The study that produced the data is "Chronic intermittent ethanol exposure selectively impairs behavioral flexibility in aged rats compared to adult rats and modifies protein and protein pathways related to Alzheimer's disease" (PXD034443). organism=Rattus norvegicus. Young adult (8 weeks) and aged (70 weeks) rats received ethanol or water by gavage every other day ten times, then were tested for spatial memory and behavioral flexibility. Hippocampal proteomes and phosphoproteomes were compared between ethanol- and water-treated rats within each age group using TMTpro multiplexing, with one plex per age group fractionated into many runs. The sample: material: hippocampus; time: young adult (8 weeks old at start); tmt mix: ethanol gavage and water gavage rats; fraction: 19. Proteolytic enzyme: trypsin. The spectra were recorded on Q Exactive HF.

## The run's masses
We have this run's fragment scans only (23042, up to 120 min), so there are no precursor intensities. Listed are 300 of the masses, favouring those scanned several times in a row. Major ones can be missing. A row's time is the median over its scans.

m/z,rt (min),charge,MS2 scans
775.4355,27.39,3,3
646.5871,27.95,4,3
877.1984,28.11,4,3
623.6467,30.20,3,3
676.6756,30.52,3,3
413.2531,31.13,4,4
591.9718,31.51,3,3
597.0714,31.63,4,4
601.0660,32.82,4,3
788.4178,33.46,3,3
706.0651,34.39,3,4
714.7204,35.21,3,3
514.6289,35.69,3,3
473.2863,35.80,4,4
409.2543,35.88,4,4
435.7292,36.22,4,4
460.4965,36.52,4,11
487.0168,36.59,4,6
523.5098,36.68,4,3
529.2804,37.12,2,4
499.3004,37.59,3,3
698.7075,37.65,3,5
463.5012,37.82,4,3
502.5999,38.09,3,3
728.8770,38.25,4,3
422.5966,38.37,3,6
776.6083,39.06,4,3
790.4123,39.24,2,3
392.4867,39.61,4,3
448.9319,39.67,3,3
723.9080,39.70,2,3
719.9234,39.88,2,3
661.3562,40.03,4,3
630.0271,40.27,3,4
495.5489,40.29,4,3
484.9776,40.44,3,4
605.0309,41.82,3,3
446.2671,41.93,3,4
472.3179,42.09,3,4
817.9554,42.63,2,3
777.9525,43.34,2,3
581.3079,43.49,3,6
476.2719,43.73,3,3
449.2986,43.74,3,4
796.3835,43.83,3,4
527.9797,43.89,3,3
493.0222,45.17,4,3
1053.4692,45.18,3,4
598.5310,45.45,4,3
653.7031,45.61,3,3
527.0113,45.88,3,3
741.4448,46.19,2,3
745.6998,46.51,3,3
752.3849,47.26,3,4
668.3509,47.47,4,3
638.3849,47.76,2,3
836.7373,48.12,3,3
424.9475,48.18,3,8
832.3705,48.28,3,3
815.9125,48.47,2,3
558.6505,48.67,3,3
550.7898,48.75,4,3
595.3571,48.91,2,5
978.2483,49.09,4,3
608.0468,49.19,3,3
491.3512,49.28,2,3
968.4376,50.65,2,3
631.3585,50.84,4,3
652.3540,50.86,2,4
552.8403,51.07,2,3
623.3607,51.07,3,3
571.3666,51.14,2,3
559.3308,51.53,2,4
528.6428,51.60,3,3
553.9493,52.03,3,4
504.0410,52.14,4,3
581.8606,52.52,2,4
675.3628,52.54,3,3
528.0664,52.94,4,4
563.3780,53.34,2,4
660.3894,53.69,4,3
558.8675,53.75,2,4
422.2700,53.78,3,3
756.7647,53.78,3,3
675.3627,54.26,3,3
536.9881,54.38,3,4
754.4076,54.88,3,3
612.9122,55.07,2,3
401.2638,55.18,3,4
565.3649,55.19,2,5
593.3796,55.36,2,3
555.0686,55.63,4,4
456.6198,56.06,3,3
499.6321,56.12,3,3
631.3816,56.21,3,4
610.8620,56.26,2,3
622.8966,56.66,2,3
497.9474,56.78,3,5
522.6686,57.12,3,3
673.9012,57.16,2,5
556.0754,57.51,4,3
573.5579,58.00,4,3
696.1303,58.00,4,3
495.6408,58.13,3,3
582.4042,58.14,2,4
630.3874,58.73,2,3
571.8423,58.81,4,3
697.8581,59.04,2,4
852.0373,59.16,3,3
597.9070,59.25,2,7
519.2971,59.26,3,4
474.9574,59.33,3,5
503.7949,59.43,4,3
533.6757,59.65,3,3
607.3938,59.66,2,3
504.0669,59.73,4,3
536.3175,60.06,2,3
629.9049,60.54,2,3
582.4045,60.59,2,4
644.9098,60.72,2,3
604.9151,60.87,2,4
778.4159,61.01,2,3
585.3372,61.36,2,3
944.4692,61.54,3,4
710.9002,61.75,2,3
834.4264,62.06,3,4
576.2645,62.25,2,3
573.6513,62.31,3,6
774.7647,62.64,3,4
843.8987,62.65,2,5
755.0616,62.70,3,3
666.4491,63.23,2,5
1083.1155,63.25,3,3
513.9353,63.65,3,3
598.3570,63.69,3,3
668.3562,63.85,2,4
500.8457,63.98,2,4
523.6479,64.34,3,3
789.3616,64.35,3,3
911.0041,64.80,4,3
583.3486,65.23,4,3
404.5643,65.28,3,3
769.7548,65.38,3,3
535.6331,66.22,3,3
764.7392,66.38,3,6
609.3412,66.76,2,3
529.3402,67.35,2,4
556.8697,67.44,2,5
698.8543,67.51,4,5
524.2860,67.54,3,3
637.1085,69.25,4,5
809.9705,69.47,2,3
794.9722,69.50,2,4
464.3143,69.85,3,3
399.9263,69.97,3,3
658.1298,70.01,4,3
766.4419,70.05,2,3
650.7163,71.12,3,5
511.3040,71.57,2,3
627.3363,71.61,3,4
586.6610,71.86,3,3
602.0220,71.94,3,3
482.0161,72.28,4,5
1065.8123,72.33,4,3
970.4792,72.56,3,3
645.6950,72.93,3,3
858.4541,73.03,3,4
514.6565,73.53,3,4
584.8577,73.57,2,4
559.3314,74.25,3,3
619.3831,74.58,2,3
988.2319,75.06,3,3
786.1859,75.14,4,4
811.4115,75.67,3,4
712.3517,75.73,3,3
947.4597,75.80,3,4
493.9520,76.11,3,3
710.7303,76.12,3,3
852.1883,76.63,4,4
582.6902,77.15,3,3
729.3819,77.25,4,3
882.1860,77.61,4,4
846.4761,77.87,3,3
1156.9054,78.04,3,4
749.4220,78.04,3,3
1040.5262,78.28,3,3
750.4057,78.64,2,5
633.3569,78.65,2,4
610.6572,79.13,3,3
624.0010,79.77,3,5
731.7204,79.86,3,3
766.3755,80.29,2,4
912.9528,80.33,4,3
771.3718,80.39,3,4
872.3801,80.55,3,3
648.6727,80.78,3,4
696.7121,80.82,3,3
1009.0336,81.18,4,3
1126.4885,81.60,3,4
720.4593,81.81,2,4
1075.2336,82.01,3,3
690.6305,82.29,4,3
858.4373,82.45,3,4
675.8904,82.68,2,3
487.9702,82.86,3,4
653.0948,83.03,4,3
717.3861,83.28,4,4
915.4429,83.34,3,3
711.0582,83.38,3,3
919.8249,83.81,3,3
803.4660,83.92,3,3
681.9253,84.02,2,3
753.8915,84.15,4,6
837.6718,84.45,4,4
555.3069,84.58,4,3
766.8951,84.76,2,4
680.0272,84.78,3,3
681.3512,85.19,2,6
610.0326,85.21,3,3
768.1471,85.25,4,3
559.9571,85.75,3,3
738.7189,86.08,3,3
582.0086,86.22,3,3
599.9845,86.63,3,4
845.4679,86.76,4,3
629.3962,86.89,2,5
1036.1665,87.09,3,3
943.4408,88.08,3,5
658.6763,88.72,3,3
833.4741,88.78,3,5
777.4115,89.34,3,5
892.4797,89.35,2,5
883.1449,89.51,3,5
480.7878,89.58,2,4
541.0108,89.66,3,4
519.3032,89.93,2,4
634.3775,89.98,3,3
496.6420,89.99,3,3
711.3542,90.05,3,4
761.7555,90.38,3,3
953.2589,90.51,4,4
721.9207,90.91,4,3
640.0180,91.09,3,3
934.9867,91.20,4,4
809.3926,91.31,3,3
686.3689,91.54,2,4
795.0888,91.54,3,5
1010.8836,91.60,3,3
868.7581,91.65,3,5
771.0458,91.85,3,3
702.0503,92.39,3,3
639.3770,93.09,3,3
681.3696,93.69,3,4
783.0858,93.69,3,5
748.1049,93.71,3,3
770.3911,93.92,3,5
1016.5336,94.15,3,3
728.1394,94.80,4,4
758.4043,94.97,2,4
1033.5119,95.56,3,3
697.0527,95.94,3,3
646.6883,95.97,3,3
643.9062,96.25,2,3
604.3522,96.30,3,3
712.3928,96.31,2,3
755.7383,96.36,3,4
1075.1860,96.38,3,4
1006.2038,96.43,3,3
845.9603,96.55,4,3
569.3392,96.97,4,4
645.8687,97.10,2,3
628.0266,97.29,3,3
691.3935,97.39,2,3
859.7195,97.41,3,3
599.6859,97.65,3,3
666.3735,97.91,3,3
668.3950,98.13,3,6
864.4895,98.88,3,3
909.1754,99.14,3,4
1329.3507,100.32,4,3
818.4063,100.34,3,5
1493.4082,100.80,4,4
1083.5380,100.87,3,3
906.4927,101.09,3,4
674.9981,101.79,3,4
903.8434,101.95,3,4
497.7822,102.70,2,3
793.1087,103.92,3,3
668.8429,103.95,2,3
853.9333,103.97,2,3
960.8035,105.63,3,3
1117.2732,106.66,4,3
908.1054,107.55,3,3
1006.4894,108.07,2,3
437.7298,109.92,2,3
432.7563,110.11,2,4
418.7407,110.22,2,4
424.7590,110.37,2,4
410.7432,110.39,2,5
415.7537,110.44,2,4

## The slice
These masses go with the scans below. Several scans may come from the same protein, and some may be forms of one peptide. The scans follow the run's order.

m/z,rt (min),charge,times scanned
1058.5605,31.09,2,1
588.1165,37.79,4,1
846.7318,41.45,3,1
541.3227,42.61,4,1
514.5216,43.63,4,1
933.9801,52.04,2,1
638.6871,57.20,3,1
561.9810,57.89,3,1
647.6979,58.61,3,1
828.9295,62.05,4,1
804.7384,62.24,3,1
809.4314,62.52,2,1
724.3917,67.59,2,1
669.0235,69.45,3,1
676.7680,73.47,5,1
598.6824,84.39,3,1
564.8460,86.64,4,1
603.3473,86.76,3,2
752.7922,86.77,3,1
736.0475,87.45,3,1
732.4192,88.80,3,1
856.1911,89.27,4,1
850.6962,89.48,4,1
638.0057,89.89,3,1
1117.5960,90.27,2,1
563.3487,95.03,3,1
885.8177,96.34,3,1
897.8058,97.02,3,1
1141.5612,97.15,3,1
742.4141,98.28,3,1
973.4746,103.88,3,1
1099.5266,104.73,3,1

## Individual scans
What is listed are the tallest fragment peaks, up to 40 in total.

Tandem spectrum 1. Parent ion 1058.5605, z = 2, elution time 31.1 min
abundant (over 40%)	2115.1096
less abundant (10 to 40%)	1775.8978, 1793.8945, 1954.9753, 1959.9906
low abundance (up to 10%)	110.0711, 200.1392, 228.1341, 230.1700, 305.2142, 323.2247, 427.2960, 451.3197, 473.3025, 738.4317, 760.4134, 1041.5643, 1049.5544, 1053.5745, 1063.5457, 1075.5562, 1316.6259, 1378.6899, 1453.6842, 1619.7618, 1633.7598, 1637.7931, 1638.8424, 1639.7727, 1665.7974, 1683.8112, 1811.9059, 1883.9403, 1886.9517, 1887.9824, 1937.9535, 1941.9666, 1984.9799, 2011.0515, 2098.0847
Marked peaks: 451.3197: y_1 | 738.4317: y_4 | 1053.5745: y_7 | 1063.5457: b_7 | 1378.6899: b_10 | 1665.7974: b_13 | 1316.6259: y_10-H2O | 1453.6842: y_11-H2O | 1049.5544: parent-H2O 2+ | 110.0711: H immonium | 305.2142: tag ion
Peptide call: [TMTpro]-NIIHGSDSVESAEK[TMTpro] plus a sodium ion in place of a proton (+21.982 Da), site not determined
Certainty: 40%
Next best: none of these - 60%
Protein: Nucleoside diphosphate kinase B (Nme2, P19804) (or a close relative), if the peptide is right

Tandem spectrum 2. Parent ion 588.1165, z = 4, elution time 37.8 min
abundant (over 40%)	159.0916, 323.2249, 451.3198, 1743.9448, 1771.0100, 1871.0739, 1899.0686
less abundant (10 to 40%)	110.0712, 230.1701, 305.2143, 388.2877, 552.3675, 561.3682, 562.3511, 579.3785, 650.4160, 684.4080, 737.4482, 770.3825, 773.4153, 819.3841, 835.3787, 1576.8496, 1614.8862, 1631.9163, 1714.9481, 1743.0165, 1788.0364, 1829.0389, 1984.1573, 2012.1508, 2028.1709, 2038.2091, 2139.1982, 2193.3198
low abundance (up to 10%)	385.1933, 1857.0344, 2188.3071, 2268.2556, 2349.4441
Marked peaks: 451.3198: y_1 | 2349.4441: parent | 305.2143: tag ion
Peptide call: [TMTpro]-K[TMTpro]K[TMTpro]NEMQNLK[TMTpro]
Certainty: 45%
Next best: none of these - 55%
Protein: E3 ubiquitin/ISG15 ligase TRIM25 (Trim25, Q6P7B3), if the peptide is right

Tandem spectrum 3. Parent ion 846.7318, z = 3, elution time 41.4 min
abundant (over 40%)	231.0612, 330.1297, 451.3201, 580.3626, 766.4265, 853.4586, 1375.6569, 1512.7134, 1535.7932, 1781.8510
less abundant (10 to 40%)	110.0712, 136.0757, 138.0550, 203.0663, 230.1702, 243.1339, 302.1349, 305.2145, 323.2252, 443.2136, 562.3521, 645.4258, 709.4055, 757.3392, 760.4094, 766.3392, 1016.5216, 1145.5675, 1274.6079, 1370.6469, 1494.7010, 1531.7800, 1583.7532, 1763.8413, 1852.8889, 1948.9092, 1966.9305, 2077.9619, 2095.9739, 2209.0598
Marked peaks: 451.3201: y_1 | 580.3626: y_2 | 709.4055: y_3 | 766.4265: y_4 | 853.4586: y_5 | 1016.5216: y_6 | 1145.5675: y_7 | 1274.6079: y_8 | 1375.6569: y_9 | 1512.7134: y_10 | 1583.7532: y_11 | 1781.8510: y_13 | 1852.8889: y_14 | 1966.9305: y_15 | 2095.9739: y_16 | 2209.0598: y_17 | 231.0612: b_2 | 330.1297: b_3 | 443.2136: b_4 | 757.3392: b_7 | 562.3521: y_2-H2O | 1494.7010: y_10-H2O | 1763.8413: y_13-H2O | 1948.9092: y_15-H2O | 2077.9619: y_16-H2O | 203.0663: a_2 | 302.1349: a_3 | 243.1339: int(IE) | 110.0712: H immonium | 136.0757: Y immonium | 305.2145: tag ion
Peptide call: DDVIENAPTAHTEEYSGEEK[TMTpro]
Certainty: 99%
Protein: Protein arginine N-methyltransferase 5 (Prmt5, A6KGU5)

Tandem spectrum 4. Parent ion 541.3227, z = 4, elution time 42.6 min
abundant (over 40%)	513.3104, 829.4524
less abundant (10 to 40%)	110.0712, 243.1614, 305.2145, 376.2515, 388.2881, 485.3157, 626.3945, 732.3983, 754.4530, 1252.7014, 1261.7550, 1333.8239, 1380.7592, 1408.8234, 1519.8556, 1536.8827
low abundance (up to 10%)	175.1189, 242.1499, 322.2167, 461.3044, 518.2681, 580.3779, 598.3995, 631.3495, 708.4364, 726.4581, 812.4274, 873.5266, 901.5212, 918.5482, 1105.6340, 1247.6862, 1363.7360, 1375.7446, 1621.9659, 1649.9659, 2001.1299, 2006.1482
Marked peaks: 175.1189: y_1 | 518.2681: y_4 | 631.3495: y_5 | 732.3983: y_6 | 829.4524: y_7 | 1261.7550: y_8 | 1408.8234: y_9 | 1536.8827: y_10 | 1649.9659: y_11 | 376.2515: b_1 | 513.3104: b_2 | 626.3945: b_3 | 754.4530: b_4 | 901.5212: b_5 | 1333.8239: b_6 | 812.4274: y_7-NH3 | 1519.8556: y_10-NH3 | 485.3157: a_2 | 598.3995: a_3 | 726.4581: a_4 | 873.5266: a_5 | 242.1499: int(IQ) | 580.3779: int(FK[TMTpro]) | 708.4364: int(QFK[TMTpro]) | 110.0712: H immonium | 305.2145: tag ion
Peptide call: [TMTpro]-AHIQFK[TMTpro]PTLSQQR
Certainty: 99%
Protein: Inter alpha-trypsin inhibitor, heavy chain 4 (Itih4, F7EYF5)

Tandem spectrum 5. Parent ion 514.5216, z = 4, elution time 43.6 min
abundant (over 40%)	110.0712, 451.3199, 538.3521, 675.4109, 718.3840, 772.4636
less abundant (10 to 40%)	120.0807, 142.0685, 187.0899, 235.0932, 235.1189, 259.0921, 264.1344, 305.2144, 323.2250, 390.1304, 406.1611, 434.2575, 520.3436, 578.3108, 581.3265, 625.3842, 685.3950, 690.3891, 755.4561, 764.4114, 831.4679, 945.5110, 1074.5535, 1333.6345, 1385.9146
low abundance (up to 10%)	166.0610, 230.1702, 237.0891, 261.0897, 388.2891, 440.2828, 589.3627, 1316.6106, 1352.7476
Marked peaks: 451.3199: y_1 | 538.3521: y_2 | 625.3842: y_3 | 434.2575: b_1 | 581.3265: b_2 | 718.3840: b_3 | 831.4679: b_4 | 945.5110: b_5 | 1074.5535: b_6 | 1333.6345: b_9 | 520.3436: y_2-H2O | 1316.6106: b_9-NH3 | 690.3891: a_3 | 110.0712: H immonium | 120.0807: F immonium | 305.2144: tag ion
Peptide call: [TMTpro]-EFHLNESGDPSSK[TMTpro]
Certainty: 99%
Protein: Isoform 2 of Protein SET (Set, Q63945-2) (or a close relative)

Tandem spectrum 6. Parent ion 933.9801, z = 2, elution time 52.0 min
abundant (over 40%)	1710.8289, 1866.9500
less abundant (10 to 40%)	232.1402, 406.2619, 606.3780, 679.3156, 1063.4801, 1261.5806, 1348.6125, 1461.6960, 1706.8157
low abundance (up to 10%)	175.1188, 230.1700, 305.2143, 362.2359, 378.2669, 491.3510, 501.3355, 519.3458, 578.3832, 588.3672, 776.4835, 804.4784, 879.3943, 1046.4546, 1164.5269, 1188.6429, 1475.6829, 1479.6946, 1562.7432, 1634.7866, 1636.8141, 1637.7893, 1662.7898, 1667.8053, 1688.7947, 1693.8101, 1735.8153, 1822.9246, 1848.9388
Marked peaks: 175.1188: y_1 | 232.1402: y_2 | 679.3156: y_6 | 879.3943: y_8 | 1063.4801: y_10 | 1164.5269: y_11 | 1261.5806: y_12 | 1348.6125: y_13 | 1461.6960: y_14 | 406.2619: b_1 | 519.3458: b_2 | 606.3780: b_3 | 804.4784: b_5 | 1188.6429: b_9 | 1046.4546: y_10-NH3 | 501.3355: b_2-H2O | 588.3672: b_3-H2O | 378.2669: a_1 | 491.3510: a_2 | 578.3832: a_3 | 776.4835: a_5 | 1866.9500: parent | 305.2143: tag ion
Peptide call: [TMTpro]-TLSPTPSAEGFQDGR
Certainty: 99%
Protein: Actin-binding LIM protein 1 (Ablim1, A0A8I5Y6A1)

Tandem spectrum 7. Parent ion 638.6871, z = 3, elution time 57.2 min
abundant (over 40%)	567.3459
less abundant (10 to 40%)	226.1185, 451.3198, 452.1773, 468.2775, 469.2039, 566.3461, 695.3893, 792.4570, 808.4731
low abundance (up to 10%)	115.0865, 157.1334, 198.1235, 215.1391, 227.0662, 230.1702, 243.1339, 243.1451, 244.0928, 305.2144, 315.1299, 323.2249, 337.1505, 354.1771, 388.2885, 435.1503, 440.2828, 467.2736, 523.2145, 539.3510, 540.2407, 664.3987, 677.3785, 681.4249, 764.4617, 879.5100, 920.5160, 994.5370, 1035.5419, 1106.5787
Marked peaks: 451.3198: y_1 | 566.3461: y_2 | 695.3893: y_3 | 808.4731: y_4 | 879.5100: y_5 | 994.5370: y_6 | 468.2775: b_1 | 567.3459: b_2 | 664.3987: b_3 | 792.4570: b_4 | 920.5160: b_5 | 1035.5419: b_6 | 1106.5787: b_7 | 677.3785: y_3-H2O | 440.2828: a_1 | 539.3510: a_2 | 764.4617: a_4 | 198.1235: int(PQ-CO) | 215.1391: int(LE-CO) | 226.1185: int(PQ) | 243.1339: int(LE) | 244.0928: int(QD) | 315.1299: int(QDA) | 354.1771: int(PQQ) | 469.2039: int(PQQD) | 540.2407: int(PQQDA) | 305.2144: tag ion
Peptide call: [TMTpro]-YVPQQDALEDK[TMTpro]
Certainty: 99%
Protein: FERM, ARHGEF and pleckstrin domain-containing protein 1 (Farp1, F1LYQ8)

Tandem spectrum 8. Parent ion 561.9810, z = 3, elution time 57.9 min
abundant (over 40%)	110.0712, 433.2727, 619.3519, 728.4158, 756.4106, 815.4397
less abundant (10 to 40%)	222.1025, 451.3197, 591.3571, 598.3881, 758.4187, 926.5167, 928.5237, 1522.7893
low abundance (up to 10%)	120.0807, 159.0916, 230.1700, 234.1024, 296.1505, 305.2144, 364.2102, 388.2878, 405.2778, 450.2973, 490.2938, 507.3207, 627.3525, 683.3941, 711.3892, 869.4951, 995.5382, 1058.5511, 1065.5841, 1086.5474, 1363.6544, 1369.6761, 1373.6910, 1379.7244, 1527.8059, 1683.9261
Marked peaks: 451.3197: y_1 | 598.3881: y_2 | 758.4187: y_3 | 815.4397: y_4 | 928.5237: y_5 | 1065.5841: y_6 | 433.2727: b_1 | 619.3519: b_2 | 756.4106: b_3 | 869.4951: b_4 | 926.5167: b_5 | 1086.5474: b_6 | 405.2778: a_1 | 591.3571: a_2 | 728.4158: a_3 | 1058.5511: a_6 | 1683.9261: parent | 110.0712: H immonium | 120.0807: F immonium | 159.0916: W immonium | 305.2144: tag ion
Peptide call: [TMTpro]-QWHLGC[Carbamidomethyl]FK[TMTpro]
Certainty: 99%
Protein: Actin-binding LIM protein 1 (Ablim1, A0A8I5Y6A1)

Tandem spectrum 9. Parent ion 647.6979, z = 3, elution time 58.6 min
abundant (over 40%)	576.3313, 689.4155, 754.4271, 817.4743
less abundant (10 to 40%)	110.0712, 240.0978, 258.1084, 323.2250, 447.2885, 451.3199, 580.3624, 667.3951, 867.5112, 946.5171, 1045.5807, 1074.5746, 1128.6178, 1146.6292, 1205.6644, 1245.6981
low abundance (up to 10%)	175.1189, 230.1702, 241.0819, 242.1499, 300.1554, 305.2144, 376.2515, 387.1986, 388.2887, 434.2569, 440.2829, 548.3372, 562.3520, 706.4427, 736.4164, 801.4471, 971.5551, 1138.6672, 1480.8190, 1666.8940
Marked peaks: 451.3199: y_1 | 580.3624: y_2 | 667.3951: y_3 | 754.4271: y_4 | 867.5112: y_5 | 434.2569: y_5 2+ | 376.2515: b_1 | 447.2885: b_2 | 576.3313: b_3 | 689.4155: b_4 | 817.4743: b_5 | 946.5171: b_6 | 1074.5746: b_7 | 562.3520: y_2-H2O | 736.4164: y_4-H2O | 548.3372: a_3 | 240.0978: int(QE-H2O) | 242.1499: int(LQ) | 258.1084: int(QE) | 305.2144: tag ion
Peptide call: [TMTpro]-AAELQEQLSSEK[TMTpro]
Certainty: 99%
Protein: A-kinase anchoring protein 9 (Akap9, A0A0G2K548)

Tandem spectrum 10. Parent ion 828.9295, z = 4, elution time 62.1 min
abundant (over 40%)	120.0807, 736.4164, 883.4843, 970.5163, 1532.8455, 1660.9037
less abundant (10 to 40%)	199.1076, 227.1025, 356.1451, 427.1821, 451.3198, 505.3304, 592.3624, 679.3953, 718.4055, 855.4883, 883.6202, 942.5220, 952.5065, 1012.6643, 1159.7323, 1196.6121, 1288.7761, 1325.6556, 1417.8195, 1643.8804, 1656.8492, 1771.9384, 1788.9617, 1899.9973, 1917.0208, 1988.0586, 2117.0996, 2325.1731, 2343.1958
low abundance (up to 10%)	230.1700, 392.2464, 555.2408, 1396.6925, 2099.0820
Marked peaks: 451.3198: y_1 | 883.6202: y_2 | 1012.6643: y_3 | 1159.7323: y_4 | 1288.7761: y_5 | 1417.8195: y_6 | 1532.8455: y_7 | 1660.9037: y_8 | 1788.9617: y_9 | 1917.0208: y_10 | 1988.0586: y_11 | 2117.0996: y_12 | 2343.1958: y_14 | 392.2464: b_1 | 505.3304: b_2 | 592.3624: b_3 | 679.3953: b_4 | 736.4164: b_5 | 883.4843: b_6 | 970.5163: b_7 | 1196.6121: b_9 | 1325.6556: b_10 | 1396.6925: b_11 | 1643.8804: y_8-NH3 | 1771.9384: y_9-NH3 | 1899.9973: y_10-NH3 | 2099.0820: y_12-H2O | 2325.1731: y_14-H2O | 718.4055: b_5-H2O | 952.5065: b_7-H2O | 855.4883: a_6 | 942.5220: a_7 | 1656.8492: parent 2+ | 199.1076: int(PE-CO) | 227.1025: int(PE) | 356.1451: int(PEE) | 427.1821: int(PEEA) | 555.2408: int(PEEAQ) | 120.0807: F immonium
Peptide call: [TMTpro]-SLSSGFSPEEAQQQDEEFEK[TMTpro]K[TMTpro]
Certainty: 99%
Protein: Tankyrase 1 binding protein 1 (Tnks1bp1, D3ZF26)

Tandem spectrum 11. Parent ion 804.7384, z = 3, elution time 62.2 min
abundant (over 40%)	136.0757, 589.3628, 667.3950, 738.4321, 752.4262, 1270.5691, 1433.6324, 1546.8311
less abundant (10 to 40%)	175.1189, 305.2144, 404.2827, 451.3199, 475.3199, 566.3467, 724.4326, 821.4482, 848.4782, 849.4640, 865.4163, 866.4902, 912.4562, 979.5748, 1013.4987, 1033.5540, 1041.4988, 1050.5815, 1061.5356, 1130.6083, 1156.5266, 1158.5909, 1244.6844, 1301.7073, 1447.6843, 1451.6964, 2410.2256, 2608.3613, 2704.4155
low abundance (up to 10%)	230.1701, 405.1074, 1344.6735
Marked peaks: 451.3199: y_1 | 566.3467: y_2 | 667.3950: y_3 | 738.4321: y_4 | 866.4902: y_5 | 979.5748: y_6 | 404.2827: b_1 | 475.3199: b_2 | 589.3628: b_3 | 752.4262: b_4 | 912.4562: b_5 | 1041.4988: b_6 | 1156.5266: b_7 | 1270.5691: b_8 | 1433.6324: b_9 | 848.4782: y_5-H2O | 849.4640: y_5-NH3 | 724.4326: a_4 | 1013.4987: a_6 | 405.1074: int(C[Carbamidomethyl]ED) | 136.0757: Y immonium | 305.2144: tag ion
Peptide call: [TMTpro]-VANYC[Carbamidomethyl]EDNYLQATDK[TMTpro]
Certainty: 99%
Protein: ABI gene family member 3 (Abi3, F7FKP3)

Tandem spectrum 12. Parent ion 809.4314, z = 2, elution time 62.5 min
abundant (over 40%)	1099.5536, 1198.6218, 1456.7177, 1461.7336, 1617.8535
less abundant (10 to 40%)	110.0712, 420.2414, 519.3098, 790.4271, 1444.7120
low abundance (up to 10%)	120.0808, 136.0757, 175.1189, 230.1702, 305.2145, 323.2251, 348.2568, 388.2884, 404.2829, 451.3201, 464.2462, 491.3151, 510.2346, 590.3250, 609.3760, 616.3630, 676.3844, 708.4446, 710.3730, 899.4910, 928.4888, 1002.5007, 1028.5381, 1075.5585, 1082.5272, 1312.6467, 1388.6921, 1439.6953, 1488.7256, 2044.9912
Marked peaks: 175.1189: y_1 | 590.3250: y_5 | 1002.5007: y_8 | 1099.5536: y_9 | 1198.6218: y_10 | 420.2414: b_1 | 519.3098: b_2 | 616.3630: b_3 | 899.4910: b_5 | 1028.5381: b_6 | 1082.5272: y_9-NH3 | 1312.6467: b_9-H2O | 491.3151: a_2 | 1617.8535: parent | 510.2346: int(PPWE) | 305.2145: tag ion
Peptide call: [TMTpro]-DVPPWENTSLR
Certainty: 99%
Protein: Cyclin-G-associated kinase (Gak, P97874)

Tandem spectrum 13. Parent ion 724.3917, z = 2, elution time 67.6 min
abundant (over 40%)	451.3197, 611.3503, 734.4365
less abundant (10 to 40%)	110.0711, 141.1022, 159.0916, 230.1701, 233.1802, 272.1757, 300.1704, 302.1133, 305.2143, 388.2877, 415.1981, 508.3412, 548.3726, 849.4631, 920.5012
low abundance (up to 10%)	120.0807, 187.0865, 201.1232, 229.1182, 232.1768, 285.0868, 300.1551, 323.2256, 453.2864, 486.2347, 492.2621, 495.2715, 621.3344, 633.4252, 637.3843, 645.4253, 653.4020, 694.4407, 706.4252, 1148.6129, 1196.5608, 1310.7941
Marked peaks: 451.3197: y_1 | 508.3412: y_2 | 637.3843: y_3 | 734.4365: y_4 | 849.4631: y_5 | 920.5012: y_6 | 1148.6129: y_8 | 300.1704: b_2 | 415.1981: b_3 | 272.1757: a_2 | 201.1232: int(DL-CO) | 229.1182: int(DL) | 300.1551: int(DLA) | 302.1133: int(WD) | 486.2347: int(WDLA) | 159.0916: W immonium | 305.2143: tag ion
Peptide call: IWDLADPEGK[TMTpro]
Certainty: 99%
Protein: Epidermal growth factor receptor substrate 15-like 1 (Eps15l1, A0A8I6A726)

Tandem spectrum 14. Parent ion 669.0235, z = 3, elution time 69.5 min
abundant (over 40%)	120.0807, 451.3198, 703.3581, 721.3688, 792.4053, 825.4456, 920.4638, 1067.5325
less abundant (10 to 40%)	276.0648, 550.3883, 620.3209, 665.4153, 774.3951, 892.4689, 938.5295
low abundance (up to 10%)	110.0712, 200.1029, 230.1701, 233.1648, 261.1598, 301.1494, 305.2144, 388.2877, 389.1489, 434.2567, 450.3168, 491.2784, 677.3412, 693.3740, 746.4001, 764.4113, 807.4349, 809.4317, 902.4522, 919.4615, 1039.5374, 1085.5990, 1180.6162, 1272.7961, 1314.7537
Marked peaks: 451.3198: y_1 | 550.3883: y_2 | 665.4153: y_3 | 825.4456: y_4 | 938.5295: y_5 | 1085.5990: y_6 | 693.3740: y_9 2+ | 434.2567: b_1 | 491.2784: b_2 | 620.3209: b_3 | 721.3688: b_4 | 792.4053: b_5 | 920.4638: b_6 | 1067.5325: b_7 | 1180.6162: b_8 | 807.4349: y_4-H2O | 703.3581: b_4-H2O | 774.3951: b_5-H2O | 902.4522: b_6-H2O | 764.4113: a_5 | 892.4689: a_6 | 1039.5374: a_7 | 200.1029: int(AQ) | 233.1648: int(FL-CO) | 261.1598: int(FL) | 276.0648: int(C[Carbamidomethyl]D) | 301.1494: int(TAQ) | 389.1489: int(LC[Carbamidomethyl]D) | 120.0807: F immonium | 305.2144: tag ion
Peptide call: [TMTpro]-EGETAQFLC[Carbamidomethyl]DVK[TMTpro]
Certainty: 99%
Protein: AH receptor-interacting protein (Aip, Q5FWY5)

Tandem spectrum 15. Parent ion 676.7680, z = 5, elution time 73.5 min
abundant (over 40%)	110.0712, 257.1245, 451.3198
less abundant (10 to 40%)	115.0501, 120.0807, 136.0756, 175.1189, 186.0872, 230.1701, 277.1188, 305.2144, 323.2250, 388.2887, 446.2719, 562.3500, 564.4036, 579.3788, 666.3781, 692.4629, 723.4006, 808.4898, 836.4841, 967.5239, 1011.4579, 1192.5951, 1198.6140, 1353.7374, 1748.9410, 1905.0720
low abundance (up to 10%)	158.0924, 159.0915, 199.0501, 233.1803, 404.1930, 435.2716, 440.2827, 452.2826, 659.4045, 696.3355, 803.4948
Marked peaks: no assignments
Peptide call: unknown

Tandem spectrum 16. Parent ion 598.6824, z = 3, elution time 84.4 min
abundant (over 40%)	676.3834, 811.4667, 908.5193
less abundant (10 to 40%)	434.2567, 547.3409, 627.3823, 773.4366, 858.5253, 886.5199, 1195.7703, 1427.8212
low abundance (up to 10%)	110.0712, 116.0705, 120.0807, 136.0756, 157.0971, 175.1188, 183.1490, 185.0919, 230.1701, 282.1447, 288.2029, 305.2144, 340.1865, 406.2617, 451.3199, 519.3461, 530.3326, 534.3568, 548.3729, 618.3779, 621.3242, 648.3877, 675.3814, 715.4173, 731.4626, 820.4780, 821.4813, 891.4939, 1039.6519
Marked peaks: 175.1188: y_1 | 288.2029: y_2 | 530.3326: y_4 | 627.3823: y_5 | 811.4667: y_7 | 908.5193: y_8 | 434.2567: b_1 | 547.3409: b_2 | 676.3834: b_3 | 773.4366: b_4 | 886.5199: b_5 | 891.4939: y_8-NH3 | 406.2617: a_1 | 519.3461: a_2 | 648.3877: a_3 | 858.5253: a_5 | 157.0971: int(PS-CO) | 185.0919: int(PS) | 282.1447: int(PPS) | 340.1865: int(LEP) | 621.3242: int(PPSPLE) | 305.2144: tag ion
Peptide call: [TMTpro]-ELEPLPPSPLELR
Certainty: 99%
Protein: Adhesion G protein-coupled receptor B1 (Adgrb1, C0HL12)

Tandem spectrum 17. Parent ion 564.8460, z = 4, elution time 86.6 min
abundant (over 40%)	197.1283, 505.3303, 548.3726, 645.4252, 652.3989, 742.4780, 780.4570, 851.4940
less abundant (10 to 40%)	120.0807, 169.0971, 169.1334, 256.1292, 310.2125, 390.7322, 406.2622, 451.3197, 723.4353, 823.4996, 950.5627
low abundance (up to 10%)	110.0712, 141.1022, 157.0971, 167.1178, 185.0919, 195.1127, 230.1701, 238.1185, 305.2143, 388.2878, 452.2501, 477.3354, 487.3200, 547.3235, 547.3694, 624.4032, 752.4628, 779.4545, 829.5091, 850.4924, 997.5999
Marked peaks: 451.3197: y_1 | 548.3726: y_2 | 645.4252: y_3 | 742.4780: y_4 | 829.5091: y_5 | 997.5999: y_7 | 406.2622: b_1 | 505.3303: b_2 | 652.3989: b_3 | 723.4353: b_4 | 780.4570: b_5 | 851.4940: b_6 | 950.5627: b_7 | 487.3200: b_2-H2O | 477.3354: a_2 | 624.4032: a_3 | 752.4628: a_5 | 823.4996: a_6 | 141.1022: int(PA-CO) | 157.0971: int(SP-CO) | 167.1178: int(PP-CO) | 169.0971: int(PA) | 169.1334: int(VP-CO) | 185.0919: int(SP) | 195.1127: int(PP) | 197.1283: int(VP) | 238.1185: int(PAS-H2O) | 256.1292: int(PAS) | 310.2125: int(PVL) | 120.0807: F immonium | 305.2143: tag ion
Peptide call: [TMTpro]-TVFAGAVPVLPASPPPK[TMTpro]
Certainty: 99%
Protein: Epidermal growth factor receptor substrate 15-like 1 (Eps15l1, A0A8I6A726)

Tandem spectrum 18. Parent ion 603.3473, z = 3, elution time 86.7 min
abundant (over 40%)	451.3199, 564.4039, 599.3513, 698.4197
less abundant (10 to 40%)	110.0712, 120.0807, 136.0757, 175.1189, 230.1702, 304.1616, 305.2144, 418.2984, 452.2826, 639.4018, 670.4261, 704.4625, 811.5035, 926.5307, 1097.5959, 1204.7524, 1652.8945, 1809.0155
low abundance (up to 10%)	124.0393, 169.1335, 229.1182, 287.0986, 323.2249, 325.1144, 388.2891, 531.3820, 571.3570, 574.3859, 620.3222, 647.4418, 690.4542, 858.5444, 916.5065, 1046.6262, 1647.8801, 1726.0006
Marked peaks: 451.3199: y_1 | 564.4039: y_2 | 452.2826: b_1 | 599.3513: b_2 | 698.4197: b_3 | 811.5035: b_4 | 926.5307: b_5 | 1097.5959: b_7 | 647.4418: y_3-CH4SO | 704.4625: y_4-CH4SO | 571.3570: a_2 | 670.4261: a_3 | 229.1182: int(LD) | 287.0986: int(DNG) | 120.0807: F immonium | 305.2144: tag ion
Peptide call: [TMTpro]-FFVLDNGM[Oxidation]LK[TMTpro]
Certainty: 99%
Protein: Oxysterol-binding protein (Osbpl6, A6HMH4)

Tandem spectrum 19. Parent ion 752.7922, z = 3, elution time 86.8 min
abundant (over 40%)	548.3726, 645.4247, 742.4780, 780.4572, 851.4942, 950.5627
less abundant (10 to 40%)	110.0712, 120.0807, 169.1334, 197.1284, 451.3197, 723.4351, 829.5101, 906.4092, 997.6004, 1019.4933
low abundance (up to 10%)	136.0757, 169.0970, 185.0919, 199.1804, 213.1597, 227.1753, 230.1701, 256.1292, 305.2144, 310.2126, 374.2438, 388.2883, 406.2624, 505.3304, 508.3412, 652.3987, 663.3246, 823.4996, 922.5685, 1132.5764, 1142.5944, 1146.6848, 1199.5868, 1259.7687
The same neutral mass as scan 17, at another charge and at about the same time. Recurring here: scan 17's b_6, b_7, y_1, y_2, y_3, y_4, y_5 and y_7.
Marked peaks: 451.3197: y_1 | 548.3726: y_2 | 645.4247: y_3 | 742.4780: y_4 | 829.5101: y_5 | 997.6004: y_7 | 406.2624: b_1 | 505.3304: b_2 | 652.3987: b_3 | 723.4351: b_4 | 780.4572: b_5 | 851.4942: b_6 | 950.5627: b_7 | 1146.6848: b_9 | 1259.7687: b_10 | 823.4996: a_6 | 922.5685: a_7 | 169.0970: int(PA) | 169.1334: int(VP-CO) | 185.0919: int(SP) | 197.1284: int(VP) | 213.1597: int(VL) | 256.1292: int(PAS) | 310.2126: int(PVL) | 120.0807: F immonium | 305.2144: tag ion
Peptide call: [TMTpro]-TVFAGAVPVLPASPPPK[TMTpro]
Certainty: 99%
Protein: Epidermal growth factor receptor substrate 15-like 1 (Eps15l1, A0A8I6A726)

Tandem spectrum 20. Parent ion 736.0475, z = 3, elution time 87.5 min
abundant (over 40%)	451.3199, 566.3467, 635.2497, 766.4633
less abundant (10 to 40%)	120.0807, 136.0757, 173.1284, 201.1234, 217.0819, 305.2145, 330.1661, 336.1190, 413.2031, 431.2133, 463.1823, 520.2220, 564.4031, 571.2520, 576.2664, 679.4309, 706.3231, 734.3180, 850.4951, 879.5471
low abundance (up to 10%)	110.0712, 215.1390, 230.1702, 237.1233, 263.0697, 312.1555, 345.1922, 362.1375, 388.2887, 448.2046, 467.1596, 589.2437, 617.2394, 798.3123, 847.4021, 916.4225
Marked peaks: 451.3199: y_1 | 566.3467: y_2 | 679.4309: y_3 | 766.4633: y_4 | 879.5471: y_5 | 217.0819: b_2 | 330.1661: b_3 | 431.2133: b_4 | 312.1555: b_3-H2O | 413.2031: b_4-H2O | 576.2664: b_5-H2O | 173.1284: int(IS-CO) | 201.1234: int(IS) | 215.1390: int(IT) | 263.0697: int(M[Oxidation]D) | 362.1375: int(M[Oxidation]DV) | 467.1596: int(GFM[Oxidation]D) | 520.2220: int(PAGFM[Oxidation]) | 635.2497: int(PAGFM[Oxidation]D) | 120.0807: F immonium | 136.0757: Y immonium | 305.2145: tag ion
Peptide call: TDITYPAGFM[Oxidation]DVISIDK[TMTpro]
Certainty: 85%
Next best: TDITYP[Oxidation]AGFMDVISIDK[TMTpro] - 15%
Protein: Small ribosomal subunit protein eS4 (Rps4x, P62703)

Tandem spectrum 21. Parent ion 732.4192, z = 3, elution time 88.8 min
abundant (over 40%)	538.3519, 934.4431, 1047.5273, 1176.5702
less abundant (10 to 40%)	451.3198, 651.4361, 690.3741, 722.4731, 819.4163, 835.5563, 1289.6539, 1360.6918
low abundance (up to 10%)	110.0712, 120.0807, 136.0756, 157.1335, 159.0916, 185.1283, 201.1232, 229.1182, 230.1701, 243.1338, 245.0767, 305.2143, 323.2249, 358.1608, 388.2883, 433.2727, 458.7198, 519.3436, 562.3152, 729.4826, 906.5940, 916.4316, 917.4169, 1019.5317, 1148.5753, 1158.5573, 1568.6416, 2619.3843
Marked peaks: 451.3198: y_1 | 538.3519: y_2 | 651.4361: y_3 | 722.4731: y_4 | 835.5563: y_5 | 906.5940: y_6 | 433.2727: b_1 | 562.3152: b_2 | 690.3741: b_3 | 819.4163: b_4 | 934.4431: b_5 | 1047.5273: b_6 | 1176.5702: b_7 | 1289.6539: b_8 | 1360.6918: b_9 | 916.4316: b_5-H2O | 917.4169: b_5-NH3 | 1158.5573: b_7-H2O | 1019.5317: a_6 | 1148.5753: a_7 | 157.1335: int(LA-CO) | 185.1283: int(LA) | 201.1232: int(LS) | 229.1182: int(DL) | 243.1338: int(LE) | 245.0767: int(ED) | 358.1608: int(EDL) | 305.2143: tag ion
Peptide call: [TMTpro]-QEQEDLELAIALSK[TMTpro]
Certainty: 99%
Protein: Epidermal growth factor receptor substrate 15-like 1 (Eps15l1, A0A8I6A726)

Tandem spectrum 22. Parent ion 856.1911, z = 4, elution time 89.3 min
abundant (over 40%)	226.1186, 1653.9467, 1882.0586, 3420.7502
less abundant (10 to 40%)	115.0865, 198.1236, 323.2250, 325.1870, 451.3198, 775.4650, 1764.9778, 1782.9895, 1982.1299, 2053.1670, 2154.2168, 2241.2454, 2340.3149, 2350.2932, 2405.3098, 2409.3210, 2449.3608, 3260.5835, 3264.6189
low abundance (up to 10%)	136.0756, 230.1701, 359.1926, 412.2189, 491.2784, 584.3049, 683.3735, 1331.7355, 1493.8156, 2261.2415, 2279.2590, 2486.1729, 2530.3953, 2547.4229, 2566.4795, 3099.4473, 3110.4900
Marked peaks: 451.3198: y_1 | 1331.7355: y_8 | 683.3735: b_7-H2O 2+ | 136.0756: Y immonium
Peptide call: [TMTpro]-SK[TMTpro]DEEADSDNYEVLFNLEELK[TMTpro], carrying a sodium ion in place of a proton (+21.982 Da) at an undetermined site
Certainty: 40%
Next best: none of these - 60%
Protein: Prolyl endopeptidase-like (Prepl, Q5HZA6), if the peptide is right

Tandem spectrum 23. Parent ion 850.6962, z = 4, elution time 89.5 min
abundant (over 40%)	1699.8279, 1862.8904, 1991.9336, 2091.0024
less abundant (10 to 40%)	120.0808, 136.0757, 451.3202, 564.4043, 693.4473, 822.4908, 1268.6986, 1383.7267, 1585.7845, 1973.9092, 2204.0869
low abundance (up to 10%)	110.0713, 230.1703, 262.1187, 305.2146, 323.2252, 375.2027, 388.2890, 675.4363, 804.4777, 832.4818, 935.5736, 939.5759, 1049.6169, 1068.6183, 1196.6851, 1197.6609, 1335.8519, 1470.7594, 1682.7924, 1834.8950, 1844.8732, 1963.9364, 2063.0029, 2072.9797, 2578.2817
Marked peaks: 451.3202: y_1 | 564.4043: y_2 | 693.4473: y_3 | 822.4908: y_4 | 935.5736: y_5 | 1049.6169: y_6 | 1196.6851: y_7 | 939.5759: b_3 | 1068.6183: b_4 | 1197.6609: b_5 | 1268.6986: b_6 | 1383.7267: b_7 | 1470.7594: b_8 | 1585.7845: b_9 | 1699.8279: b_10 | 1862.8904: b_11 | 1991.9336: b_12 | 2091.0024: b_13 | 2204.0869: b_14 | 2578.2817: b_17 | 675.4363: y_3-H2O | 804.4777: y_4-H2O | 1682.7924: b_10-NH3 | 1844.8732: b_11-H2O | 1973.9092: b_12-H2O | 2072.9797: b_13-H2O | 1834.8950: a_11 | 1963.9364: a_12 | 2063.0029: a_13 | 262.1187: int(FN) | 375.2027: int(LFN) | 120.0808: F immonium | 136.0757: Y immonium | 305.2146: tag ion
Peptide call: [TMTpro]-SK[TMTpro]DEEADSDNYEVLFNLEELK[TMTpro]
Certainty: 99%
Protein: Prolyl endopeptidase-like (Prepl, Q5HZA6)

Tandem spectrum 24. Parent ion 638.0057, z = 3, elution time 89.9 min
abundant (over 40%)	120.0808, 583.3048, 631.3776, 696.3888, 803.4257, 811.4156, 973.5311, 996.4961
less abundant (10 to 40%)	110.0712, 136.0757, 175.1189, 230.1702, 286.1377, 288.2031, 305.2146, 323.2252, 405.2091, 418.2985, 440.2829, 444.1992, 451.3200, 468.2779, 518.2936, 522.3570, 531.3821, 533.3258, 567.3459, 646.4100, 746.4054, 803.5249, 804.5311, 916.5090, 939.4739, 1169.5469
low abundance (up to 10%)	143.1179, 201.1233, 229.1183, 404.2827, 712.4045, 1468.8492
Marked peaks: 175.1189: y_1 | 405.2091: y_3 | 518.2936: y_4 | 631.3776: y_5 | 746.4054: y_6 | 803.4257: y_7 | 916.5090: y_8 | 973.5311: y_9 | 468.2779: b_1 | 583.3048: b_2 | 696.3888: b_3 | 811.4156: b_4 | 939.4739: b_5 | 996.4961: b_6 | 440.2829: a_1 | 201.1233: int(DL-CO) | 229.1183: int(DL) | 286.1377: int(LGD) | 136.0757: Y immonium | 305.2146: tag ion
Peptide call: [TMTpro]-YDLDQGLGDLLTER
Certainty: 99%
Protein: E3 ubiquitin protein ligase (Rnf20, D3ZYQ9)

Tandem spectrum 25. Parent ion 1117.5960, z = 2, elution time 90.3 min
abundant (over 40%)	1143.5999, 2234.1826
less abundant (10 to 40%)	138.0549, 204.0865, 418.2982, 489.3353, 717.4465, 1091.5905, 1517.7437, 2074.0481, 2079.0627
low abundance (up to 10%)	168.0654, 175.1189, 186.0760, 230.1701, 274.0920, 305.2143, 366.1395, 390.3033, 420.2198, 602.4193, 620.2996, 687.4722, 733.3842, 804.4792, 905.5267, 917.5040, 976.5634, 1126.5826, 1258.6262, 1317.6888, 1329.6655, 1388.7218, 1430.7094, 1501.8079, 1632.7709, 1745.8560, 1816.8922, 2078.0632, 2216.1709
Marked peaks: 175.1189: y_1 | 420.2198: y_4 | 620.2996: y_6 | 733.3842: y_7 | 917.5040: y_9 | 1143.5999: y_11 | 1258.6262: y_12 | 1329.6655: y_13 | 1430.7094: y_14 | 1517.7437: y_15 | 1632.7709: y_16 | 1745.8560: y_17 | 1816.8922: y_18 | 418.2982: b_1 | 489.3353: b_2 | 602.4193: b_3 | 717.4465: b_4 | 804.4792: b_5 | 905.5267: b_6 | 976.5634: b_7 | 1091.5905: b_8 | 1317.6888: b_10 | 1388.7218: b_11 | 1501.8079: b_12 | 1126.5826: y_11-NH3 | 390.3033: a_1 | 2234.1826: parent | 305.2143: tag ion
Peptide call: [TMTpro]-LAIDSTADPEAILAEASSR
Certainty: 99%
Protein: Probable proton-coupled zinc antiporter SLC30A3 (Slc30a3, Q6QIX3)

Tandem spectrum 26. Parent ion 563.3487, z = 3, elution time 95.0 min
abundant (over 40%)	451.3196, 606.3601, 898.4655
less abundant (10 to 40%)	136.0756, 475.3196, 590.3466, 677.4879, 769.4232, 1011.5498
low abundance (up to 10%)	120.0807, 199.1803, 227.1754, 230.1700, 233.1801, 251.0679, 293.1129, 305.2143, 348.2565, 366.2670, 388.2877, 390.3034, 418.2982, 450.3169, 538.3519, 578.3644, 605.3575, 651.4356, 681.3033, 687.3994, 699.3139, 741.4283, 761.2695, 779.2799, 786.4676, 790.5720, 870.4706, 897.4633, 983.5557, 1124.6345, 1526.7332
Marked peaks: 451.3196: y_1 | 677.4879: y_3 | 790.5720: y_4 | 418.2982: b_1 | 475.3196: b_2 | 606.3601: b_3 | 769.4232: b_4 | 898.4655: b_5 | 1011.5498: b_6 | 1124.6345: b_7 | 390.3034: a_1 | 578.3644: a_3 | 741.4283: a_4 | 870.4706: a_5 | 983.5557: a_6 | 199.1803: int(LL-CO) | 227.1754: int(LL) | 293.1129: int(YE) | 136.0756: Y immonium | 305.2143: tag ion
Peptide call: [TMTpro]-LGMYELLLK[TMTpro]
Certainty: 99%
Protein: Inter alpha-trypsin inhibitor, heavy chain 4 (Itih4, F7EYF5)

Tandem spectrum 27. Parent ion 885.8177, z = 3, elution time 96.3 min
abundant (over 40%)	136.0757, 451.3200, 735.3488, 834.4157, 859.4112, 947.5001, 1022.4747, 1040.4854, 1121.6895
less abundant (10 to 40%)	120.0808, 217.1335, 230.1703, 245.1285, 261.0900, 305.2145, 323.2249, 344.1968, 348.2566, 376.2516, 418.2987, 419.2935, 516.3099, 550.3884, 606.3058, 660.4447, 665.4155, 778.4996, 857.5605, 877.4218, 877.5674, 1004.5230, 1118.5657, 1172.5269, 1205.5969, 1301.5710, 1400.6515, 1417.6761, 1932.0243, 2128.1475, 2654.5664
Marked peaks: 451.3200: y_1 | 550.3884: y_2 | 665.4155: y_3 | 778.4996: y_4 | 877.5674: y_5 | 1121.6895: y_7 | 735.3488: b_4 | 834.4157: b_5 | 947.5001: b_6 | 1004.5230: b_7 | 1118.5657: b_8 | 1205.5969: b_9 | 1417.6761: b_11-H2O | 217.1335: int(PF-CO) | 245.1285: int(PF) | 344.1968: int(VPF) | 120.0808: F immonium | 305.2145: tag ion
Peptide call: [TMTpro]-DAEDVLGNSETVPFVLDVK[TMTpro]
Certainty: 98%
Protein: Crystallin beta-gamma domain containing 3 (Crybg3, M0RDY6)

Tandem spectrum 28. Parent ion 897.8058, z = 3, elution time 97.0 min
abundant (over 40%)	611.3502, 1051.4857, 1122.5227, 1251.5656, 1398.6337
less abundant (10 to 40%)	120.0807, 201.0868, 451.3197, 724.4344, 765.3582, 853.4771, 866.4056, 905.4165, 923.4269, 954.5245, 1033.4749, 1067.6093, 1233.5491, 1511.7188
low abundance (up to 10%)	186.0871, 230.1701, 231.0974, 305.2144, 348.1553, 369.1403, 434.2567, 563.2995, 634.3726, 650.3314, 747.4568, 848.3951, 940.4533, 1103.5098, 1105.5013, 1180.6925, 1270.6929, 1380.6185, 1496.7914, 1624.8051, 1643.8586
Marked peaks: 451.3197: y_1 | 611.3502: y_2 | 724.4344: y_3 | 853.4771: y_4 | 954.5245: y_5 | 1067.6093: y_6 | 1180.6925: y_7 | 434.2567: b_1 | 563.2995: b_2 | 650.3314: b_3 | 765.3582: b_4 | 866.4056: b_5 | 923.4269: b_6 | 1051.4857: b_7 | 1122.5227: b_8 | 1251.5656: b_9 | 1398.6337: b_10 | 1511.7188: b_11 | 1624.8051: b_12 | 848.3951: b_5-H2O | 905.4165: b_6-H2O | 1033.4749: b_7-H2O | 1105.5013: b_8-NH3 | 1233.5491: b_9-H2O | 1380.6185: b_10-H2O | 186.0871: int(GQ) | 201.0868: int(AE) | 231.0974: int(TE) | 348.1553: int(AEF) | 120.0807: F immonium | 305.2144: tag ion
Peptide call: [TMTpro]-EESDTGQAEFLLLTELC[Carbamidomethyl]K[TMTpro]
Certainty: 99%
Protein: Cyclin-G-associated kinase (Gak, P97874)

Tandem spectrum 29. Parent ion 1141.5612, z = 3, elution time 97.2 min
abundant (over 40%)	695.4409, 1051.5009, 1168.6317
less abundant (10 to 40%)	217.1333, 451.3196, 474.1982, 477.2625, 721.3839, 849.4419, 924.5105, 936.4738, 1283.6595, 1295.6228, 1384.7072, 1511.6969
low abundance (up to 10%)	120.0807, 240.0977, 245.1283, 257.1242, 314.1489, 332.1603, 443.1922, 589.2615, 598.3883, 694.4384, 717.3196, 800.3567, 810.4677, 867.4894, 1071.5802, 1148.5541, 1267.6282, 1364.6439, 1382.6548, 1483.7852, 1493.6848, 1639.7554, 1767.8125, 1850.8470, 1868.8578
Marked peaks: 451.3196: y_1 | 598.3883: y_2 | 695.4409: y_3 | 810.4677: y_4 | 867.4894: y_5 | 924.5105: y_6 | 1071.5802: y_7 | 1168.6317: y_8 | 1283.6595: y_9 | 1384.7072: y_10 | 1483.7852: y_11 | 477.2625: b_2 | 721.3839: b_4 | 849.4419: b_5 | 936.4738: b_6 | 1051.5009: b_7 | 1148.5541: b_8 | 1295.6228: b_9 | 1382.6548: b_10 | 1511.6969: b_11 | 1639.7554: b_12 | 1767.8125: b_13 | 1868.8578: b_14 | 1364.6439: b_10-H2O | 1493.6848: b_11-H2O | 1850.8470: b_14-H2O | 1267.6282: a_9 | 217.1333: int(PF-CO) | 245.1283: int(PF) | 257.1242: int(QQ) | 314.1489: int(PFS-H2O) | 332.1603: int(PFS) | 474.1982: int(PFGGD) | 589.2615: int(PFSEQ) | 717.3196: int(PFSEQQ) | 120.0807: F immonium
Peptide call: [TMTpro]-GDPFQSDPFSEQQTAVTDPFGGDPFK[TMTpro]
Certainty: 99%
Protein: Epidermal growth factor receptor substrate 15-like 1 (Eps15l1, A0A8I6A726)

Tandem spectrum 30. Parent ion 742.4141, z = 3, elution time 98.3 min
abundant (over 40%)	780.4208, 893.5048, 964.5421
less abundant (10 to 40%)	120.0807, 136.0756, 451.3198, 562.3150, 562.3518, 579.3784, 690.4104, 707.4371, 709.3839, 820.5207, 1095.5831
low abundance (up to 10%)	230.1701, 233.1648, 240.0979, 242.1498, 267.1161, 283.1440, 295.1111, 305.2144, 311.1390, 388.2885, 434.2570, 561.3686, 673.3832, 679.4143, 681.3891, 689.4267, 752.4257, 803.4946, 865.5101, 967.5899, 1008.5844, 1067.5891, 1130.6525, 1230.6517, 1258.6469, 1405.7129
Marked peaks: 451.3198: y_1 | 579.3784: y_2 | 707.4371: y_3 | 820.5207: y_4 | 967.5899: y_5 | 1130.6525: y_6 | 434.2570: b_1 | 562.3150: b_2 | 709.3839: b_3 | 780.4208: b_4 | 893.5048: b_5 | 964.5421: b_6 | 1095.5831: b_7 | 1258.6469: b_8 | 1405.7129: b_9 | 561.3686: y_2-H2O | 562.3518: y_2-NH3 | 689.4267: y_3-H2O | 690.4104: y_3-NH3 | 803.4946: y_4-NH3 | 681.3891: a_3 | 752.4257: a_4 | 865.5101: a_5 | 1067.5891: a_7 | 1230.6517: a_8 | 242.1498: int(IQ) | 267.1161: int(MY-CO) | 283.1440: int(YF-CO) | 295.1111: int(MY) | 311.1390: int(YF) | 120.0807: F immonium | 136.0756: Y immonium | 305.2144: tag ion
Peptide call: [TMTpro]-EQFALAMYFIQQK[TMTpro]
Certainty: 99%
Protein: Epidermal growth factor receptor substrate 15-like 1 (Eps15l1, A0A8I6A726)

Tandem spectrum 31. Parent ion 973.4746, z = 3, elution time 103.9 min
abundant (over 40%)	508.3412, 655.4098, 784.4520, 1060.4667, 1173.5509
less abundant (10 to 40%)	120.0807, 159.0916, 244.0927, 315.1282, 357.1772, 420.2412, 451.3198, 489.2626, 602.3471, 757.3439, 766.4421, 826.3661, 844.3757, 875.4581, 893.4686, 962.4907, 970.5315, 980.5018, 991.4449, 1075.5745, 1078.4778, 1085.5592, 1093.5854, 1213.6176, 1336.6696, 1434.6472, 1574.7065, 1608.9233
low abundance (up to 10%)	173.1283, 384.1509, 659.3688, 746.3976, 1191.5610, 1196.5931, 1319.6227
Marked peaks: 451.3198: y_1 | 508.3412: y_2 | 655.4098: y_3 | 784.4520: y_4 | 970.5315: y_5 | 1085.5592: y_6 | 1213.6176: y_7 | 420.2412: b_1 | 757.3439: b_4 | 844.3757: b_5 | 991.4449: b_6 | 1078.4778: b_7 | 1191.5610: b_8 | 1319.6227: b_9 | 1434.6472: b_10 | 766.4421: y_4-H2O | 1196.5931: y_7-NH3 | 489.2626: b_2-H3PO4 | 602.3471: b_3-H3PO4 | 659.3688: b_4-H3PO4 | 746.3976: b_5-H3PO4 | 826.3661: b_5-H2O | 893.4686: b_6-H3PO4 | 980.5018: b_7-H3PO4 | 1060.4667: b_7-H2O | 1093.5854: b_8-H3PO4 | 1173.5509: b_8-H2O | 1336.6696: b_10-H3PO4 | 1574.7065: b_12-H2O | 244.0927: int(QD) | 315.1282: int(QDA) | 357.1772: int(IQD) | 120.0807: F immonium | 159.0916: W immonium
Peptide call: [TMTpro]-DS[Phospho]LGSFSIQDASLQDWEFGK[TMTpro]
Certainty: 99%
Protein: Tankyrase 1 binding protein 1 (Tnks1bp1, D3ZF26)

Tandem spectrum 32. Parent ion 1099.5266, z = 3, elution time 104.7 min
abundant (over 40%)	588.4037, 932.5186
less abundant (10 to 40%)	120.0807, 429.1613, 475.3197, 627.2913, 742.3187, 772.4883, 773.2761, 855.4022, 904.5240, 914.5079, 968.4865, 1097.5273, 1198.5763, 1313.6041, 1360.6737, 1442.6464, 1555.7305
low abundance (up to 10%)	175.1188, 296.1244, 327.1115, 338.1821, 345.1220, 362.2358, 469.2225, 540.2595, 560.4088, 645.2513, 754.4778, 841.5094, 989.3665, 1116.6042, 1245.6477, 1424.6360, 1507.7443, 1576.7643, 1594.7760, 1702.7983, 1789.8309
Marked peaks: 175.1188: y_1 | 338.1821: y_2 | 469.2225: y_3 | 540.2595: y_4 | 627.2913: y_5 | 742.3187: y_6 | 855.4022: y_7 | 968.4865: y_8 | 1097.5273: y_9 | 1198.5763: y_10 | 1313.6041: y_11 | 1442.6464: y_12 | 1555.7305: y_13 | 1702.7983: y_14 | 1789.8309: y_15 | 362.2358: b_1 | 475.3197: b_2 | 588.4037: b_3 | 772.4883: b_5 | 932.5186: b_6 | 1116.6042: b_8 | 1245.6477: b_9 | 1360.6737: b_10 | 1507.7443: b_11 | 1594.7760: b_12 | 1424.6360: y_12-H2O | 754.4778: b_5-H2O | 914.5079: b_6-H2O | 1576.7643: b_12-H2O | 560.4088: a_3 | 904.5240: a_6 | 327.1115: int(PSC[Carbamidomethyl]-H2O) | 345.1220: int(PSC[Carbamidomethyl]) | 429.1613: int(PSED) | 120.0807: F immonium
Peptide call: [TMTpro]-GLLPSC[Carbamidomethyl]PSEDFSFIEDTEILDSAMYR
Certainty: 99%
Protein: Tankyrase 1 binding protein 1 (Tnks1bp1, D3ZF26)

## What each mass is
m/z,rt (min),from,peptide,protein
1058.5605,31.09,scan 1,"[TMTpro]-NIIHGSDSVESAEK[TMTpro], carrying a sodium ion in place of a proton (+21.982 Da) at an undetermined site (only a guess)","Nme2 (or a close relative), if the peptide is right"
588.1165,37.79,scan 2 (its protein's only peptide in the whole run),[TMTpro]-K[TMTpro]K[TMTpro]NEMQNLK[TMTpro] (only a guess),"Trim25, if the peptide is right (rests on one peptide)"
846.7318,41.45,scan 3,DDVIENAPTAHTEEYSGEEK[TMTpro],Prmt5
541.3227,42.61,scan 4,[TMTpro]-AHIQFK[TMTpro]PTLSQQR,Itih4
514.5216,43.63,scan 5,[TMTpro]-EFHLNESGDPSSK[TMTpro],Set (or a close relative)
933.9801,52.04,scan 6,[TMTpro]-TLSPTPSAEGFQDGR,Ablim1
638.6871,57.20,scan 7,[TMTpro]-YVPQQDALEDK[TMTpro],Farp1
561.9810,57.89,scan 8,[TMTpro]-QWHLGC[Carbamidomethyl]FK[TMTpro],Ablim1
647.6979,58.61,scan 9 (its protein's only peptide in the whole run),[TMTpro]-AAELQEQLSSEK[TMTpro],Akap9 (rests on one peptide)
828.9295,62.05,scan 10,[TMTpro]-SLSSGFSPEEAQQQDEEFEK[TMTpro]K[TMTpro],Tnks1bp1
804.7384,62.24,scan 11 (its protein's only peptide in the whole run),[TMTpro]-VANYC[Carbamidomethyl]EDNYLQATDK[TMTpro],Abi3 (rests on one peptide)
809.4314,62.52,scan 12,[TMTpro]-DVPPWENTSLR,Gak
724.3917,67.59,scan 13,IWDLADPEGK[TMTpro],Eps15l1
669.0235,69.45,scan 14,[TMTpro]-EGETAQFLC[Carbamidomethyl]DVK[TMTpro],Aip
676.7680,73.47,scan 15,not assigned,-
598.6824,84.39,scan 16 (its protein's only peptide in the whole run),[TMTpro]-ELEPLPPSPLELR,Adgrb1 (rests on one peptide)
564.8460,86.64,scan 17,[TMTpro]-TVFAGAVPVLPASPPPK[TMTpro],Eps15l1
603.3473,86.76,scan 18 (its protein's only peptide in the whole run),[TMTpro]-FFVLDNGM[Oxidation]LK[TMTpro],Osbpl6 (rests on one peptide)
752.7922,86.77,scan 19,[TMTpro]-TVFAGAVPVLPASPPPK[TMTpro],Eps15l1
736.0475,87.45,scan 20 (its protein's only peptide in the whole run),TDITYPAGFM[Oxidation]DVISIDK[TMTpro] (site uncertain),Rps4x (rests on one peptide)
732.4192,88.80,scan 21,[TMTpro]-QEQEDLELAIALSK[TMTpro],Eps15l1
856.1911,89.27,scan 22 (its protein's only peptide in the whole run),[TMTpro]-SK[TMTpro]DEEADSDNYEVLFNLEELK[TMTpro] + a sodium ion in place of a proton (+21.982 Da) (site open) (only a guess),"Prepl, if the peptide is right (rests on one peptide)"
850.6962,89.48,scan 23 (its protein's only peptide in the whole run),[TMTpro]-SK[TMTpro]DEEADSDNYEVLFNLEELK[TMTpro],Prepl (rests on one peptide)
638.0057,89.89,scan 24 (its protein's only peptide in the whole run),[TMTpro]-YDLDQGLGDLLTER,Rnf20 (rests on one peptide)
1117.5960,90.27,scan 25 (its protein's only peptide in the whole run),[TMTpro]-LAIDSTADPEAILAEASSR,Slc30a3 (rests on one peptide)
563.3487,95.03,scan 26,[TMTpro]-LGMYELLLK[TMTpro],Itih4
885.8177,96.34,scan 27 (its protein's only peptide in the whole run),[TMTpro]-DAEDVLGNSETVPFVLDVK[TMTpro],Crybg3 (rests on one peptide)
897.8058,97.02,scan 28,[TMTpro]-EESDTGQAEFLLLTELC[Carbamidomethyl]K[TMTpro],Gak
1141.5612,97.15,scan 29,[TMTpro]-GDPFQSDPFSEQQTAVTDPFGGDPFK[TMTpro],Eps15l1
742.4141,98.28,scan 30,[TMTpro]-EQFALAMYFIQQK[TMTpro],Eps15l1
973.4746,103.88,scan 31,[TMTpro]-DS[Phospho]LGSFSIQDASLQDWEFGK[TMTpro],Tnks1bp1
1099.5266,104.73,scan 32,[TMTpro]-GLLPSC[Carbamidomethyl]PSEDFSFIEDTEILDSAMYR,Tnks1bp1

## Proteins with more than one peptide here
- Scans 4 and 26: 2 peptides of Inter alpha-trypsin inhibitor, heavy chain 4 (Itih4, F7EYF5). These scans cover residues 154-162 and 211-223 of its 933 residues.
- Scans 6 and 8: 2 peptides of Actin-binding LIM protein 1 (Ablim1, A0A8I5Y6A1). These scans cover residues 272-279 and 500-514 of its 889 residues.
- Scans 10, 31 and 32: 3 peptides of Tankyrase 1 binding protein 1 (Tnks1bp1, D3ZF26). These scans cover residues 861-880, 968-988 and 1523-1548 of its 1705 residues.
- Scans 12 and 28: 2 peptides of Cyclin-G-associated kinase (Gak, P97874). These scans cover residues 110-127 and 716-726 of its 1305 residues.
- Scans 13, 17, 19, 21, 29 and 30: 5 peptides of Epidermal growth factor receptor substrate 15-like 1 (Eps15l1, A0A8I6A726). These scans cover residues 56-65, 217-233, 331-343, 639-664 and 907-920 of its 925 residues.